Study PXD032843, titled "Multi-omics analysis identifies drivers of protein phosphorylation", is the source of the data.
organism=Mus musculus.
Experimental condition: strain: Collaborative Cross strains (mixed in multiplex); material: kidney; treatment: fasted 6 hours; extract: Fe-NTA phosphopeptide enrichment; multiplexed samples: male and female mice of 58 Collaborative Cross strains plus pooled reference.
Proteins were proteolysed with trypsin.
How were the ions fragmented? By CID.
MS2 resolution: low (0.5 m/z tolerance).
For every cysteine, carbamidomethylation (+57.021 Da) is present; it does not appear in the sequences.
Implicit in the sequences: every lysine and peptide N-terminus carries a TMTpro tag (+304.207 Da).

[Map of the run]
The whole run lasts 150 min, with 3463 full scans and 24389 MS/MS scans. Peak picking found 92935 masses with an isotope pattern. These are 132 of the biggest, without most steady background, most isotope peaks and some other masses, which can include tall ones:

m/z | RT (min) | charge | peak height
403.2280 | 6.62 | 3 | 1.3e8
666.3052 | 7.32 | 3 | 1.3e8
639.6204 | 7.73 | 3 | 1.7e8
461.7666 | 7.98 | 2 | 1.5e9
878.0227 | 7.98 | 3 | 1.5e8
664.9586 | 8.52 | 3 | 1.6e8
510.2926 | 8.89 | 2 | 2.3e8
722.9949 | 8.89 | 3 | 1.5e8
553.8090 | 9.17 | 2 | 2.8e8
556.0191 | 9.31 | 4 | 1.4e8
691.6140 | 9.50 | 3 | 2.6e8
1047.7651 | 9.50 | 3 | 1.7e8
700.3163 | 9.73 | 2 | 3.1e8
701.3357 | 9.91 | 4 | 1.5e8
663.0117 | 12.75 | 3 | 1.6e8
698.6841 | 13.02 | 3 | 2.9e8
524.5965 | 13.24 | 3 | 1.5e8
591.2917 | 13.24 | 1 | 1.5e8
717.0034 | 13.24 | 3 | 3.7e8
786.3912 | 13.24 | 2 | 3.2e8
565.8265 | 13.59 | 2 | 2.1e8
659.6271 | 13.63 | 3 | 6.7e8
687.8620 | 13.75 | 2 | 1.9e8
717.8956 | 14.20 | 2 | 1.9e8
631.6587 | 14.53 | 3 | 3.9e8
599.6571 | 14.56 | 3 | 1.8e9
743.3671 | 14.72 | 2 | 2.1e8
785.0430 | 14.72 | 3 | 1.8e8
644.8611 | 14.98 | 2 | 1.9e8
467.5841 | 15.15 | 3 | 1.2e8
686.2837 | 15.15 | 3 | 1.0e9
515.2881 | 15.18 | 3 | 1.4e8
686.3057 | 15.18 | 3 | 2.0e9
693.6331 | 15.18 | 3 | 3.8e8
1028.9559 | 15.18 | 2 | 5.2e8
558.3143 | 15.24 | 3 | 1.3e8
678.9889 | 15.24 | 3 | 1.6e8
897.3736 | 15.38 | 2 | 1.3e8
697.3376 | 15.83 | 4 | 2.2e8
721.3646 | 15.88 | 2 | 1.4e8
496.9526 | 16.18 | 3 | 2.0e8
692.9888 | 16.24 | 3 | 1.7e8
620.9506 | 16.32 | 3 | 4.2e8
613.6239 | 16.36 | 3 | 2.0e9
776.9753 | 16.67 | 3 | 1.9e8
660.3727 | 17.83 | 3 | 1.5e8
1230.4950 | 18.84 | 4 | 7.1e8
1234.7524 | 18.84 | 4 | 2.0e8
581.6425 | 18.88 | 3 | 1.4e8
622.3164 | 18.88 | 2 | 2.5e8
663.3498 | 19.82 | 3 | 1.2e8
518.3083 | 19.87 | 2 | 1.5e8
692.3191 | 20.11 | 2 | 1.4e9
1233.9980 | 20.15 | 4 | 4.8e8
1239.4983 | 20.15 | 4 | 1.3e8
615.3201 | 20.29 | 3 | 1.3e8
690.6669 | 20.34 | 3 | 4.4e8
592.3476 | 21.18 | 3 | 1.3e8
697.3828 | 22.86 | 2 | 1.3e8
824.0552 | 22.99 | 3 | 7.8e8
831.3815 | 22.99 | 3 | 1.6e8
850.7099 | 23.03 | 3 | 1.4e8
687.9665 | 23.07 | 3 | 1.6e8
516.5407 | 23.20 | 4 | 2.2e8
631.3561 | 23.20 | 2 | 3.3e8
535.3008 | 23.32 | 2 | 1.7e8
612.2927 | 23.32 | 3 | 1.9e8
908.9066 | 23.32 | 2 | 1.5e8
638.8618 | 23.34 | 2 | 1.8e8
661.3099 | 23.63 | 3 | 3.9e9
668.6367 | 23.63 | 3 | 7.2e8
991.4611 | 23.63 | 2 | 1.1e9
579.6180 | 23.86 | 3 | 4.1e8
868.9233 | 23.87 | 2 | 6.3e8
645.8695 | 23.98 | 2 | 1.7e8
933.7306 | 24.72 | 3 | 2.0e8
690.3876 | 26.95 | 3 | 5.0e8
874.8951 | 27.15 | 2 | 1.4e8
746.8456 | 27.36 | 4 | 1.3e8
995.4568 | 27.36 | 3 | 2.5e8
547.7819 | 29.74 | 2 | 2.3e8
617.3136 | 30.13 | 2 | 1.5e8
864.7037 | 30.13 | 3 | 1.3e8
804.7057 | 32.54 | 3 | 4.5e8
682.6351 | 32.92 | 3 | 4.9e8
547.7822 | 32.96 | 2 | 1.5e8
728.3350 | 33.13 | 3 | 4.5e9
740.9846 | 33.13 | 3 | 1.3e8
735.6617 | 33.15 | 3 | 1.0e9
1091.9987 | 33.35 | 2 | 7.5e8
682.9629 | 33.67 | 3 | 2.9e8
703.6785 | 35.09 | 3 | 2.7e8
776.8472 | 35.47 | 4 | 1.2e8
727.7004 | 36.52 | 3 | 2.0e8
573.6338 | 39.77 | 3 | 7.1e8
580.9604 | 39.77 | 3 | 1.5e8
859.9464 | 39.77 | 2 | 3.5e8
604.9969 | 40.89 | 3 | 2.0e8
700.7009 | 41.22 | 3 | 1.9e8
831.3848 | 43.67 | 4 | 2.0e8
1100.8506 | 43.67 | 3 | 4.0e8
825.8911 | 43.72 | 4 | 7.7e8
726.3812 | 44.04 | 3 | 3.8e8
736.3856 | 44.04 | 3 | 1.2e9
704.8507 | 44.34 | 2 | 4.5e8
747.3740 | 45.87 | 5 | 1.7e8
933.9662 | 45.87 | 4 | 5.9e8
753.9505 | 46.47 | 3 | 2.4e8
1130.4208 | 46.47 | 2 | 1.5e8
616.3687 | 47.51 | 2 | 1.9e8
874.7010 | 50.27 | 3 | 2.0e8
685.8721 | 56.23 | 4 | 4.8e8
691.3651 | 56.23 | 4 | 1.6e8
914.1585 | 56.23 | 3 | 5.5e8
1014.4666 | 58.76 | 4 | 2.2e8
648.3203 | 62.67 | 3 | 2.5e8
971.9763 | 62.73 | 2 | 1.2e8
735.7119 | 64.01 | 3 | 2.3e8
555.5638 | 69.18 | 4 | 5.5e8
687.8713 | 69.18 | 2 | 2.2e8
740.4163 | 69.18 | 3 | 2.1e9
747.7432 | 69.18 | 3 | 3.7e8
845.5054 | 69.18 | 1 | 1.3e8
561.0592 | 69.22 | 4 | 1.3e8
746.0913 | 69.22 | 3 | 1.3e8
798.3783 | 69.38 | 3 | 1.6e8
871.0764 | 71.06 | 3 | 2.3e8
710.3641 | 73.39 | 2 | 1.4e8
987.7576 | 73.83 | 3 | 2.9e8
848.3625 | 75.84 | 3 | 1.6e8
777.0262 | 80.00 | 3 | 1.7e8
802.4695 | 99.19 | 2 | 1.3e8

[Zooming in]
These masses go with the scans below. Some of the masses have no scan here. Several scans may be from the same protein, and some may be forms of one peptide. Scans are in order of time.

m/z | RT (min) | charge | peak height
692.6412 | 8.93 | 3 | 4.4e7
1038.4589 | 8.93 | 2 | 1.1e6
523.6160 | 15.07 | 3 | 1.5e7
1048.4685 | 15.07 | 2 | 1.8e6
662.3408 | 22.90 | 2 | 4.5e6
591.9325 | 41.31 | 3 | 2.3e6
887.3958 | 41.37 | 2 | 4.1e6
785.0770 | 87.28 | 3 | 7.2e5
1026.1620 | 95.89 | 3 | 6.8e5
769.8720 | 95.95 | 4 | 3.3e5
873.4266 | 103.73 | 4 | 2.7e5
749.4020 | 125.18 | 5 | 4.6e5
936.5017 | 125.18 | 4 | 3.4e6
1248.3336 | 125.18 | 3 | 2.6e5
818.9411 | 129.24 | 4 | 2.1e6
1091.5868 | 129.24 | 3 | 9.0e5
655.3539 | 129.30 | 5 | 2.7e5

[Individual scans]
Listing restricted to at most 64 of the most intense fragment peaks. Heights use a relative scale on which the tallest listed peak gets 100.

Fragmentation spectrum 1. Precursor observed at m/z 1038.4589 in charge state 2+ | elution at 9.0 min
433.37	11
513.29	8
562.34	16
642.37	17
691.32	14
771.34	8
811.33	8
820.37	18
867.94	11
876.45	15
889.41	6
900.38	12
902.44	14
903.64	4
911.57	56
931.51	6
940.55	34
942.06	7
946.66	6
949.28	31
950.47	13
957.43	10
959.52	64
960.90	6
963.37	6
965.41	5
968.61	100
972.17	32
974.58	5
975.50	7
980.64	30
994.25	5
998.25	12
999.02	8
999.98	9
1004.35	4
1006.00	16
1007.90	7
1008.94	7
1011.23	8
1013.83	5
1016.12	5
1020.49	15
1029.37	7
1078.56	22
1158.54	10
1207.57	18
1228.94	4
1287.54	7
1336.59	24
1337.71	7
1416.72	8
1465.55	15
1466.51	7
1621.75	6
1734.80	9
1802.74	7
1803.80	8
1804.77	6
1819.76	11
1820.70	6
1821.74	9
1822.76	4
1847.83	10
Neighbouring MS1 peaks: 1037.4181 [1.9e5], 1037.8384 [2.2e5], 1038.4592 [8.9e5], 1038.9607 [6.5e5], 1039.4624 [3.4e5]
Shortlist:
  QEEEEEEEERLS[+79.9663]R	99%
Ions assigned: {"b1": 433.37, "y4-H3PO4": 513.29, "b2": 562.34, "y5-H3PO4": 642.37, "b3": 691.32, "y6-H3PO4": 771.34, "b10(2+)": 811.33, "b4": 820.37, "b11(2+)": 867.94, "y7-H3PO4": 900.38, "b12-H3PO4(2+)": 902.44, "b5-H2O": 931.51, "b5": 949.28, "b5+i": 950.47, "y7": 998.25, "b6": 1078.56, "y9-H3PO4": 1158.54, "b7": 1207.57, "y10-H3PO4": 1287.54, "b8": 1336.59, "b8+i": 1337.71, "y11-H3PO4": 1416.72, "b9": 1465.55, "b9+i": 1466.51, "b10": 1621.75, "b11": 1734.80}

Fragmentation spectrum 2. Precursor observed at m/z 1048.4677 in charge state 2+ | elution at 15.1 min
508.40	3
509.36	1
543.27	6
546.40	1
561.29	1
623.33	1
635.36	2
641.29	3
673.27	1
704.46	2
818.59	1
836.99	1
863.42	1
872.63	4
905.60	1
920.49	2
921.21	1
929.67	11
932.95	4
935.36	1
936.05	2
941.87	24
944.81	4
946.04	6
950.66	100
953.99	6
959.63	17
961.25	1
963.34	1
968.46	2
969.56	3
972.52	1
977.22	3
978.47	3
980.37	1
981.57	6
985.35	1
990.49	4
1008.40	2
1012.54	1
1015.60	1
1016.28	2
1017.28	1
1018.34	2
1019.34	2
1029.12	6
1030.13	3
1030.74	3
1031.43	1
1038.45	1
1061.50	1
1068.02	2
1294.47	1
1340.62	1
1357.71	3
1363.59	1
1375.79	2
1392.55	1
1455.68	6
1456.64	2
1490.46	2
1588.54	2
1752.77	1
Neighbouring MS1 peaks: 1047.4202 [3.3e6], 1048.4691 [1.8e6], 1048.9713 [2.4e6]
Shortlist:
  GWRPS[+79.9663]SREDS[+79.9663]VEAR	75%
  GWRPSS[+79.9663]REDS[+79.9663]VEAR	20%
Localization is not certain.
Ions assigned, taking the likeliest candidate: {"y5-H3PO4": 543.27, "y5": 641.29, "b3": 704.46, "b5-H2O": 950.66, "y9-H3PO4": 1030.74, "y11-H3PO4": 1294.47, "b9-H3PO4": 1357.71, "b9": 1455.68, "b9+i": 1456.64, "b12-H3PO4": 1752.77}

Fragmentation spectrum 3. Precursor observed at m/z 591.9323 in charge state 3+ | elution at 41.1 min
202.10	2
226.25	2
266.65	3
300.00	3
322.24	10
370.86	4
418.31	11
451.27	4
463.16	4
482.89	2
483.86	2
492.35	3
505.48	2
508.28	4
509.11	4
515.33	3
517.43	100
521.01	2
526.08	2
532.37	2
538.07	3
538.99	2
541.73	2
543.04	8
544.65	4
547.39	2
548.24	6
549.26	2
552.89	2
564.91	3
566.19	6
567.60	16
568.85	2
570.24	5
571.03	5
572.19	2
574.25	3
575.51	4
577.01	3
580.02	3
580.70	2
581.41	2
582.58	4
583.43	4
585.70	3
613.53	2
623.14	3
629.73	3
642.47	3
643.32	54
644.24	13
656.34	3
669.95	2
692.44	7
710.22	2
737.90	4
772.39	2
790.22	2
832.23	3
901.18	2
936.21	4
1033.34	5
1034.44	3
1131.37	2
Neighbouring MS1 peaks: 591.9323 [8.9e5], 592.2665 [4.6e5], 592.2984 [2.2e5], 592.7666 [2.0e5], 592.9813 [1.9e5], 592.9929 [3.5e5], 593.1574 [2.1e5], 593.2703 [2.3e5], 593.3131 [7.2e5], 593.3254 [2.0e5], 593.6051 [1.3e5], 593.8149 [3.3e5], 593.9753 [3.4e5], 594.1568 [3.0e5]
Shortlist:
  LPQPPEGQCYS[+79.9663]N	99%
Ions assigned: {"y2-H3PO4": 202.10, "y2": 300.00, "b3(2+)": 322.24, "b1": 418.31, "y3": 463.16, "b2": 515.33, "b8-H2O(2+)": 567.60, "y4": 623.14, "b3": 643.32, "b3+i": 644.24, "b9(2+)": 656.34, "y6-H3PO4": 710.22, "b10(2+)": 737.90, "y9-H3PO4": 1033.34, "y9": 1131.37}

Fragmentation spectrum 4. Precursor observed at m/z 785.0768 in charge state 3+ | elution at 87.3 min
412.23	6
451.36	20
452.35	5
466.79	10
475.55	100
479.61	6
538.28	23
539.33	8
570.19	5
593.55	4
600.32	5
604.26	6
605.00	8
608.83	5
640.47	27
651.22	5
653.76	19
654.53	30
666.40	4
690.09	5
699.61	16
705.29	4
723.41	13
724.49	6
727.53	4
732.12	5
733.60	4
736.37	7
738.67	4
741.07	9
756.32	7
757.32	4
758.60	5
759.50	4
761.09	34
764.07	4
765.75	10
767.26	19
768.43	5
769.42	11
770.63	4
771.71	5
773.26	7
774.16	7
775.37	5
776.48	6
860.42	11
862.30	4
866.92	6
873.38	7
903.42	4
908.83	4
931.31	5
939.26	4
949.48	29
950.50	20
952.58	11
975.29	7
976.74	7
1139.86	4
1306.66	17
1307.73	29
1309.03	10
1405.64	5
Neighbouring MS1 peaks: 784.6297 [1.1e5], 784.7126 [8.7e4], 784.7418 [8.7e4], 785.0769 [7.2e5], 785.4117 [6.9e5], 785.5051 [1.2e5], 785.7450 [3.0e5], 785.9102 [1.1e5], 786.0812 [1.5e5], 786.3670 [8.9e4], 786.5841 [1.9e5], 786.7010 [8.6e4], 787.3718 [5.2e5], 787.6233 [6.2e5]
Shortlist:
  IDELSLYS[+79.9663]VPEGQSK	95%
Ions assigned: {"y1": 451.36, "y1+i": 452.35, "y6(2+)": 475.55, "y2": 538.28, "y2+i": 539.33, "b8-H3PO4(2+)": 604.26, "b9-H3PO4(2+) or b8(2+)": 653.76, "y3": 666.40, "y9(2+)": 690.09, "y4": 723.41, "y4+i": 724.49, "y11-H3PO4(2+)": 741.07, "b11-H3PO4(2+)": 767.26, "y6": 949.48, "y6+i": 950.50, "b9-H3PO4": 1306.66}

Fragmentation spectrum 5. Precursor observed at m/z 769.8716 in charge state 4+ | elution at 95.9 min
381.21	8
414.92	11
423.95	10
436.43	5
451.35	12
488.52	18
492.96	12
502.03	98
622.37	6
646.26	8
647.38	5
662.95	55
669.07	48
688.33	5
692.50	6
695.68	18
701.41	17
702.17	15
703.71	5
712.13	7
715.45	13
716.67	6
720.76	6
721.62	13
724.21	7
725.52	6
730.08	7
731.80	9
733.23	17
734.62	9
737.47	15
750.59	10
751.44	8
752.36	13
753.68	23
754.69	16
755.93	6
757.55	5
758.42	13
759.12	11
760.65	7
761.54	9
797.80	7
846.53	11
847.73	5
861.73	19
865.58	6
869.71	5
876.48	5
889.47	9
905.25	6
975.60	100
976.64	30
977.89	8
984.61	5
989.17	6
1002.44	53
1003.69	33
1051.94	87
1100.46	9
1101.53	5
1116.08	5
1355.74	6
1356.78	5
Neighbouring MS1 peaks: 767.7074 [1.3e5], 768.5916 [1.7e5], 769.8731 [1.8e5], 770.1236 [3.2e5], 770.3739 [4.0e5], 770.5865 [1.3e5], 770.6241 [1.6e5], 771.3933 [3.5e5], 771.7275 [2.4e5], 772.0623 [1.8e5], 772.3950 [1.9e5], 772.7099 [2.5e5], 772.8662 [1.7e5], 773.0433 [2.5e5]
Shortlist:
  LLDSLEPPGEPGPSTS[+79.9663]IPENDTVDGR	45%
  LLDSLEPPGEPGPS[+79.9663]TSIPENDTVDGR	25%
  LLDSLEPPGEPGPST[+79.9663]SIPENDTVDGR	20%
Localization is not certain.
Ions assigned, taking the likeliest candidate: {"b5(2+)": 423.95, "b6(2+)": 488.52, "y9(2+)": 502.03, "b3": 646.26, "y12(2+)": 692.50, "b4-H2O": 715.45, "b4": 733.23, "y7-H2O": 758.42, "b5": 846.53, "y16(2+)": 861.73, "b6": 975.60, "b6+i": 976.64, "b17-H3PO4(2+)": 989.17, "y9": 1002.44, "y20(2+)": 1051.94, "y21(2+)": 1116.08, "b10": 1355.74}

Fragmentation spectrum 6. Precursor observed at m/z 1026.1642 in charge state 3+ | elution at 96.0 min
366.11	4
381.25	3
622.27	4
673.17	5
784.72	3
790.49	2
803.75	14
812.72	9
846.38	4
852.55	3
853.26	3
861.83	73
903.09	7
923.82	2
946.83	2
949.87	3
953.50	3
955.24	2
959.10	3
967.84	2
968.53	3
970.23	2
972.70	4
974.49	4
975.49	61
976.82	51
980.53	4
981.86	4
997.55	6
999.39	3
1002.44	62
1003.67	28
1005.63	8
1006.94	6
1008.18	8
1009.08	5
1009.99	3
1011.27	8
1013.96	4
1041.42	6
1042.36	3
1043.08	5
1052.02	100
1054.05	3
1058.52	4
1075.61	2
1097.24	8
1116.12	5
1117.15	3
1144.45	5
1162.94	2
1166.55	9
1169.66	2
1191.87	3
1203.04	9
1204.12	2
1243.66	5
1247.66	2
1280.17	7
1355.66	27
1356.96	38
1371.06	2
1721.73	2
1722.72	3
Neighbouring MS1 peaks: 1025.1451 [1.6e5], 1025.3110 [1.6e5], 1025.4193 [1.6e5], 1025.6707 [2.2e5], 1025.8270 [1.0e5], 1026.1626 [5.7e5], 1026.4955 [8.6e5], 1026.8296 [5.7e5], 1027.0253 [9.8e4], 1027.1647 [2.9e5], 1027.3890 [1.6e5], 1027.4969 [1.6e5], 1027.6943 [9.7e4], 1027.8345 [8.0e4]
Shortlist:
  LLDSLEPPGEPGPSTS[+79.9663]IPENDTVDGR	45%
  LLDSLEPPGEPGPS[+79.9663]TSIPENDTVDGR	25%
  LLDSLEPPGEPGPST[+79.9663]SIPENDTVDGR	20%
Localization is not certain.
Ions assigned, taking the likeliest candidate: {"b13(2+) or y15-H2O(2+)": 803.75, "y15(2+) or y16-H3PO4(2+)": 812.72, "b5": 846.38, "y16(2+)": 861.83, "b6": 975.49, "y9": 1002.44, "y21(2+)": 1116.12, "b8": 1169.66, "b10": 1355.66, "b23-H2O(2+)": 1356.96, "y16": 1721.73}

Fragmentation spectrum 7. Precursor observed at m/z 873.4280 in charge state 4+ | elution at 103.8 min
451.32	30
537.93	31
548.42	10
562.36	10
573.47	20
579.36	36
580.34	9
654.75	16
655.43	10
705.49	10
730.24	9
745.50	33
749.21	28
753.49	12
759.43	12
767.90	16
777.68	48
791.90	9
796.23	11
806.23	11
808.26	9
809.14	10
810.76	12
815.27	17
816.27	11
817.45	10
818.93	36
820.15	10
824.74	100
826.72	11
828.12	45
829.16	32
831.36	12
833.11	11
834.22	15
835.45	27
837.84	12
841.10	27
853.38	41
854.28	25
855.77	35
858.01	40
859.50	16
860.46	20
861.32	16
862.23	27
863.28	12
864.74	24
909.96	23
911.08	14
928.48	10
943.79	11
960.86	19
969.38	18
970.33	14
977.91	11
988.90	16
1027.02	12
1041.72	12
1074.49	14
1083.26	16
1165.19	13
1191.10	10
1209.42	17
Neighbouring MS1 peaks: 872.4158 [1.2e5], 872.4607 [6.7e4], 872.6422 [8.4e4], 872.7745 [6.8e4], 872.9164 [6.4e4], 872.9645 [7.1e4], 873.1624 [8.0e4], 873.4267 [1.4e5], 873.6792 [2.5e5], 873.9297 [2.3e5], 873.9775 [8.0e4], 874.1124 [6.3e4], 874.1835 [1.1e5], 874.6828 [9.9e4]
Shortlist:
  VEGDTCS[+79.9663]LNEFSITGSTYAPIGEVQK	75%
  VEGDT[+79.9663]CSLNEFSITGSTYAPIGEVQK	10%
  VEGDTCSLNEFS[+79.9663]ITGSTYAPIGEVQK	5%
Localization is not certain.
Ions assigned, taking the likeliest candidate: {"y1": 451.32, "y7(2+)": 537.93, "a3 or y2-NH3": 562.36, "y2": 579.36, "y2+i": 580.34, "b4 or y10(2+)": 705.49, "b10(2+)": 745.50, "y12(2+)": 777.68, "b11(2+) or y13-H2O(2+)": 818.93, "y13(2+)": 828.12, "b14(2+)": 969.38, "b16(2+)": 1041.72, "y7": 1074.49}

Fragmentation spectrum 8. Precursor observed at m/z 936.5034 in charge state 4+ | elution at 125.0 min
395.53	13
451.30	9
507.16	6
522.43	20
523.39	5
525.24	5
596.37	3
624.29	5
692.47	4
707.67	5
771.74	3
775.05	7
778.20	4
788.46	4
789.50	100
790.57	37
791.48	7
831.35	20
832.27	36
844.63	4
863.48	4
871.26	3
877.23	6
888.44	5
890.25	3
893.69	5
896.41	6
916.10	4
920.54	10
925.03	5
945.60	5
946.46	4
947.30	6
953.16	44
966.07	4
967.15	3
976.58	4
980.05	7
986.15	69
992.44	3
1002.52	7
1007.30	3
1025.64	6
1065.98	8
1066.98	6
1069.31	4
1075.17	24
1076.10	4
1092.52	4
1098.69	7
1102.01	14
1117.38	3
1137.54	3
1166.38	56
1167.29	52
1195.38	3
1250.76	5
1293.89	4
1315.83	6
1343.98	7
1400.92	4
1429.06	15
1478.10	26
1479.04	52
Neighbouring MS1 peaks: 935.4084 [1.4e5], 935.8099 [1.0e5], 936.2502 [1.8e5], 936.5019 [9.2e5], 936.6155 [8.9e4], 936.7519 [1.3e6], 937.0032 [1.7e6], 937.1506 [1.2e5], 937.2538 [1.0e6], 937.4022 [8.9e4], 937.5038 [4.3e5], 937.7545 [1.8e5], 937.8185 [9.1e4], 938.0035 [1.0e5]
Shortlist:
  WQRPAS[+79.9663]PPPFLPATAEAEPAEGLGVPGLAK	95%
  WQRPASPPPFLPAT[+79.9663]AEAEPAEGLGVPGLAK	5%
Localization is not certain.
Ions assigned, taking the likeliest candidate: {"y5(2+)": 395.53, "y1": 451.30, "y2": 522.43, "y2+i": 523.39, "y4": 692.47, "y5": 789.50, "y5+i": 790.57, "b11(2+) or b12-H3PO4(2+)": 831.35, "y6": 888.44, "y7": 945.60, "y7+i": 946.46, "b14(2+)": 966.07, "b16(2+)": 1065.98, "b17(2+)": 1102.01, "b18-H3PO4(2+)": 1117.38, "b18(2+)": 1166.38, "y11": 1315.83, "y25(2+)": 1400.92, "b25-H3PO4(2+)": 1429.06, "b25(2+)": 1478.10}

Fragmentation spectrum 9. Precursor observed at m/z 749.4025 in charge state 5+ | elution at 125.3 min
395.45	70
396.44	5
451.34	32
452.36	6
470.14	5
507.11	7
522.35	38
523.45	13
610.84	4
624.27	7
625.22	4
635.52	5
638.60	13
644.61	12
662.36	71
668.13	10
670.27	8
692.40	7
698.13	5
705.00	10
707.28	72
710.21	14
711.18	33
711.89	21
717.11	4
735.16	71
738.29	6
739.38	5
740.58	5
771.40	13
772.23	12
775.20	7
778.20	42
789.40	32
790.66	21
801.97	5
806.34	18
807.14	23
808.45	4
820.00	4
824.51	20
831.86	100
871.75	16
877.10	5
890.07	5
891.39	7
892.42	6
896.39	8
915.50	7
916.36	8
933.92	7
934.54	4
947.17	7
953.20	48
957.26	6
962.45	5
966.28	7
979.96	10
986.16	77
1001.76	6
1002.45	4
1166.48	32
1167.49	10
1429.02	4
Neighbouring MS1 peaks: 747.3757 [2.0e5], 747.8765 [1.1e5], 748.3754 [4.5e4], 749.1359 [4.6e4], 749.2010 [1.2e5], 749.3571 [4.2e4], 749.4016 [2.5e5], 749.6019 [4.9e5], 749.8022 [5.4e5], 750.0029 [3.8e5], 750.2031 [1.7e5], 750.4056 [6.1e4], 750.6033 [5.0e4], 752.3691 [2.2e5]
The same neutral mass as scan 8, in a different charge state and at about the same time. Shared peaks include scan 8's b18(2+), y1, y2, y4, y5 and y5(2+).
Shortlist:
  WQRPAS[+79.9663]PPPFLPATAEAEPAEGLGVPGLAK	85%
Ions assigned: {"y5(2+)": 395.45, "y1": 451.34, "y1+i": 452.36, "b6-H3PO4(2+)": 507.11, "y2": 522.35, "y2+i": 523.45, "y3": 635.52, "y4": 692.40, "y12(2+)": 707.28, "y13(2+) or y5-H2O": 771.40, "y5": 789.40, "y14(2+)": 807.14, "b11(2+)": 831.86, "y15(2+)": 871.75, "b15(2+)": 1001.76, "b18(2+)": 1166.48, "b25-H3PO4(2+)": 1429.02}

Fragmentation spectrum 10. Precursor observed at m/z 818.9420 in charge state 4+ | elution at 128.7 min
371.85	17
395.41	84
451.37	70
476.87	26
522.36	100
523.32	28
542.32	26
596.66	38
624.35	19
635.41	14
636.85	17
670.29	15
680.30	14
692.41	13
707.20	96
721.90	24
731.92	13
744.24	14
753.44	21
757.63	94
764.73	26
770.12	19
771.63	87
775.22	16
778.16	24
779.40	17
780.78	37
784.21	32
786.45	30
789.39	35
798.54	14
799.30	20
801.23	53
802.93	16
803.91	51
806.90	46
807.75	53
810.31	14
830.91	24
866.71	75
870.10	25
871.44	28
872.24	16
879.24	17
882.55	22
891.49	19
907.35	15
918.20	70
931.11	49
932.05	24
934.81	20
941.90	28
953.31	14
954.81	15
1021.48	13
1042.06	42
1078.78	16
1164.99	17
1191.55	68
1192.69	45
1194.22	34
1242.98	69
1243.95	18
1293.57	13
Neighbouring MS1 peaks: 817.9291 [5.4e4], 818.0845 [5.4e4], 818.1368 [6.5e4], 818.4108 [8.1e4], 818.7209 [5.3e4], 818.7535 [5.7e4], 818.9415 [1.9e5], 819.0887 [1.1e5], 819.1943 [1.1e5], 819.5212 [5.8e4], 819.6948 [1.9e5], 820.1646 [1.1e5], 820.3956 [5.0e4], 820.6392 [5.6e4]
Compared with scan 9, the neutral mass is about 470.24 Da lighter. The peaks in common include that scan's y1, y2, y3, y4, y5, y5(2+) and y14(2+). Shifted by that mass, divided by the ion's charge: scan 9's b18(2+) to 931.11 (b15(2+) here).
Shortlist:
  PAS[+79.9663]PPPFLPATAEAEPAEGLGVPGLAK	98%
Ions assigned: {"y5(2+)": 395.41, "y1": 451.37, "y2": 522.36, "y2+i": 523.32, "b3-H3PO4": 542.32, "y3": 635.41, "y4": 692.41, "y13(2+)": 771.63, "y5": 789.39, "y14(2+)": 806.90, "b13(2+)": 830.91, "b14(2+)": 866.71, "y15(2+) or y6-NH3": 871.44, "y16(2+)": 907.35, "b15(2+)": 931.11, "y19(2+)": 1042.06, "b20(2+)": 1164.99, "b8": 1191.55, "b8+i": 1192.69, "b22(2+)": 1242.98}

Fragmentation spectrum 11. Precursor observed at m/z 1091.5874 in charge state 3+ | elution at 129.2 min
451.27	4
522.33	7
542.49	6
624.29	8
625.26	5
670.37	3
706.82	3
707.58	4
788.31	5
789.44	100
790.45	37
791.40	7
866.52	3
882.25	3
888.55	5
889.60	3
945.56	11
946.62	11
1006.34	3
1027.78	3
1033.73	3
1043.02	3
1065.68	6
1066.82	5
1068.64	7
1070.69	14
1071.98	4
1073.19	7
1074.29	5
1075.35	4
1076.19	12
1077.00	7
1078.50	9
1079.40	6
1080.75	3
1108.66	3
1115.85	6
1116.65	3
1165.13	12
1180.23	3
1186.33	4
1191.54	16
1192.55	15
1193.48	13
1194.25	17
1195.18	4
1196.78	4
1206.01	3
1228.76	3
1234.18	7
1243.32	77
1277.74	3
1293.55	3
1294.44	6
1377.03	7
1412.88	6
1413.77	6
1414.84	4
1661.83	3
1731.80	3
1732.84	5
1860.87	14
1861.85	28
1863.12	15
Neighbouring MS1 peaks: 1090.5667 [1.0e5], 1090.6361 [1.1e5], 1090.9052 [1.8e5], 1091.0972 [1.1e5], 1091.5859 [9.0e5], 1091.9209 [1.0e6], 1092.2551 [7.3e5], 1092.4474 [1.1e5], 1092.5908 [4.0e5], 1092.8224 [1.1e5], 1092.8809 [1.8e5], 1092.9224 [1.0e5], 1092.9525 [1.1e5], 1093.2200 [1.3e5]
The same neutral mass as scan 10, at another charge. Shared peaks include scan 10's b8, b14(2+), y1, y2 and y5.
Shortlist:
  PAS[+79.9663]PPPFLPATAEAEPAEGLGVPGLAK	90%
Ions assigned: {"y1": 451.27, "y2": 522.33, "y5": 789.44, "y5+i": 790.45, "b14(2+)": 866.52, "y6": 888.55, "y6+i": 889.60, "y7": 945.56, "b18-H2O(2+)": 1070.69, "b7": 1078.50, "b8": 1191.54, "b8+i": 1192.55, "y12": 1412.88, "y12+i": 1413.77, "b14": 1731.80, "b15": 1860.87}

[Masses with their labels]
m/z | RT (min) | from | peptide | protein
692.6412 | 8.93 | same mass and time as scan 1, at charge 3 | QEEEEEEEERLS[+79.9663]R | Chga
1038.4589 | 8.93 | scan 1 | QEEEEEEEERLS[+79.9663]R | Chga
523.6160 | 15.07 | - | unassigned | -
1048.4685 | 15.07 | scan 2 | GWRPS[+79.9663]SREDS[+79.9663]VEAR (site uncertain) | Chga
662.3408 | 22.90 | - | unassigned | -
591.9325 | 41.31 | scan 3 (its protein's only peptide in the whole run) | LPQPPEGQCYS[+79.9663]N | Ube2v1 (rests on one peptide)
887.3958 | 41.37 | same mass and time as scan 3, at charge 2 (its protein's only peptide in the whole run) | LPQPPEGQCYS[+79.9663]N | Ube2v1 (rests on one peptide)
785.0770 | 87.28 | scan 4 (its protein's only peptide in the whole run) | IDELSLYS[+79.9663]VPEGQSK | Apoo (rests on one peptide)
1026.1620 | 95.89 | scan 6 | LLDSLEPPGEPGPSTS[+79.9663]IPENDTVDGR (site uncertain) | Tfg
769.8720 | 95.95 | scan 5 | LLDSLEPPGEPGPSTS[+79.9663]IPENDTVDGR (site uncertain) | Tfg
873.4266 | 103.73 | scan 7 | VEGDTCS[+79.9663]LNEFSITGSTYAPIGEVQK (site uncertain) | Atp2a2
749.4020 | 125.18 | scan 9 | WQRPAS[+79.9663]PPPFLPATAEAEPAEGLGVPGLAK | Tprn
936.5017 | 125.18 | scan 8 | WQRPAS[+79.9663]PPPFLPATAEAEPAEGLGVPGLAK (site uncertain) | Tprn
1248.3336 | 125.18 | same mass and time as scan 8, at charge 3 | WQRPAS[+79.9663]PPPFLPATAEAEPAEGLGVPGLAK (site uncertain) | Tprn
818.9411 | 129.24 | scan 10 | PAS[+79.9663]PPPFLPATAEAEPAEGLGVPGLAK | Tprn
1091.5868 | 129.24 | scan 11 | PAS[+79.9663]PPPFLPATAEAEPAEGLGVPGLAK | Tprn
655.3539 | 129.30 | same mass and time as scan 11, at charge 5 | PAS[+79.9663]PPPFLPATAEAEPAEGLGVPGLAK | Tprn

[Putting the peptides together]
- Scans 1 and 2: 2 peptides of Chromogranin-A (Chga, P26339). These scans cover residues 339-351 and 405-418 of its 463 residues.
- Scans 8, 9, 10 and 11: 2 peptides of Taperin (Tprn, A2AI08). These scans cover residues 452-481 of its 749 residues.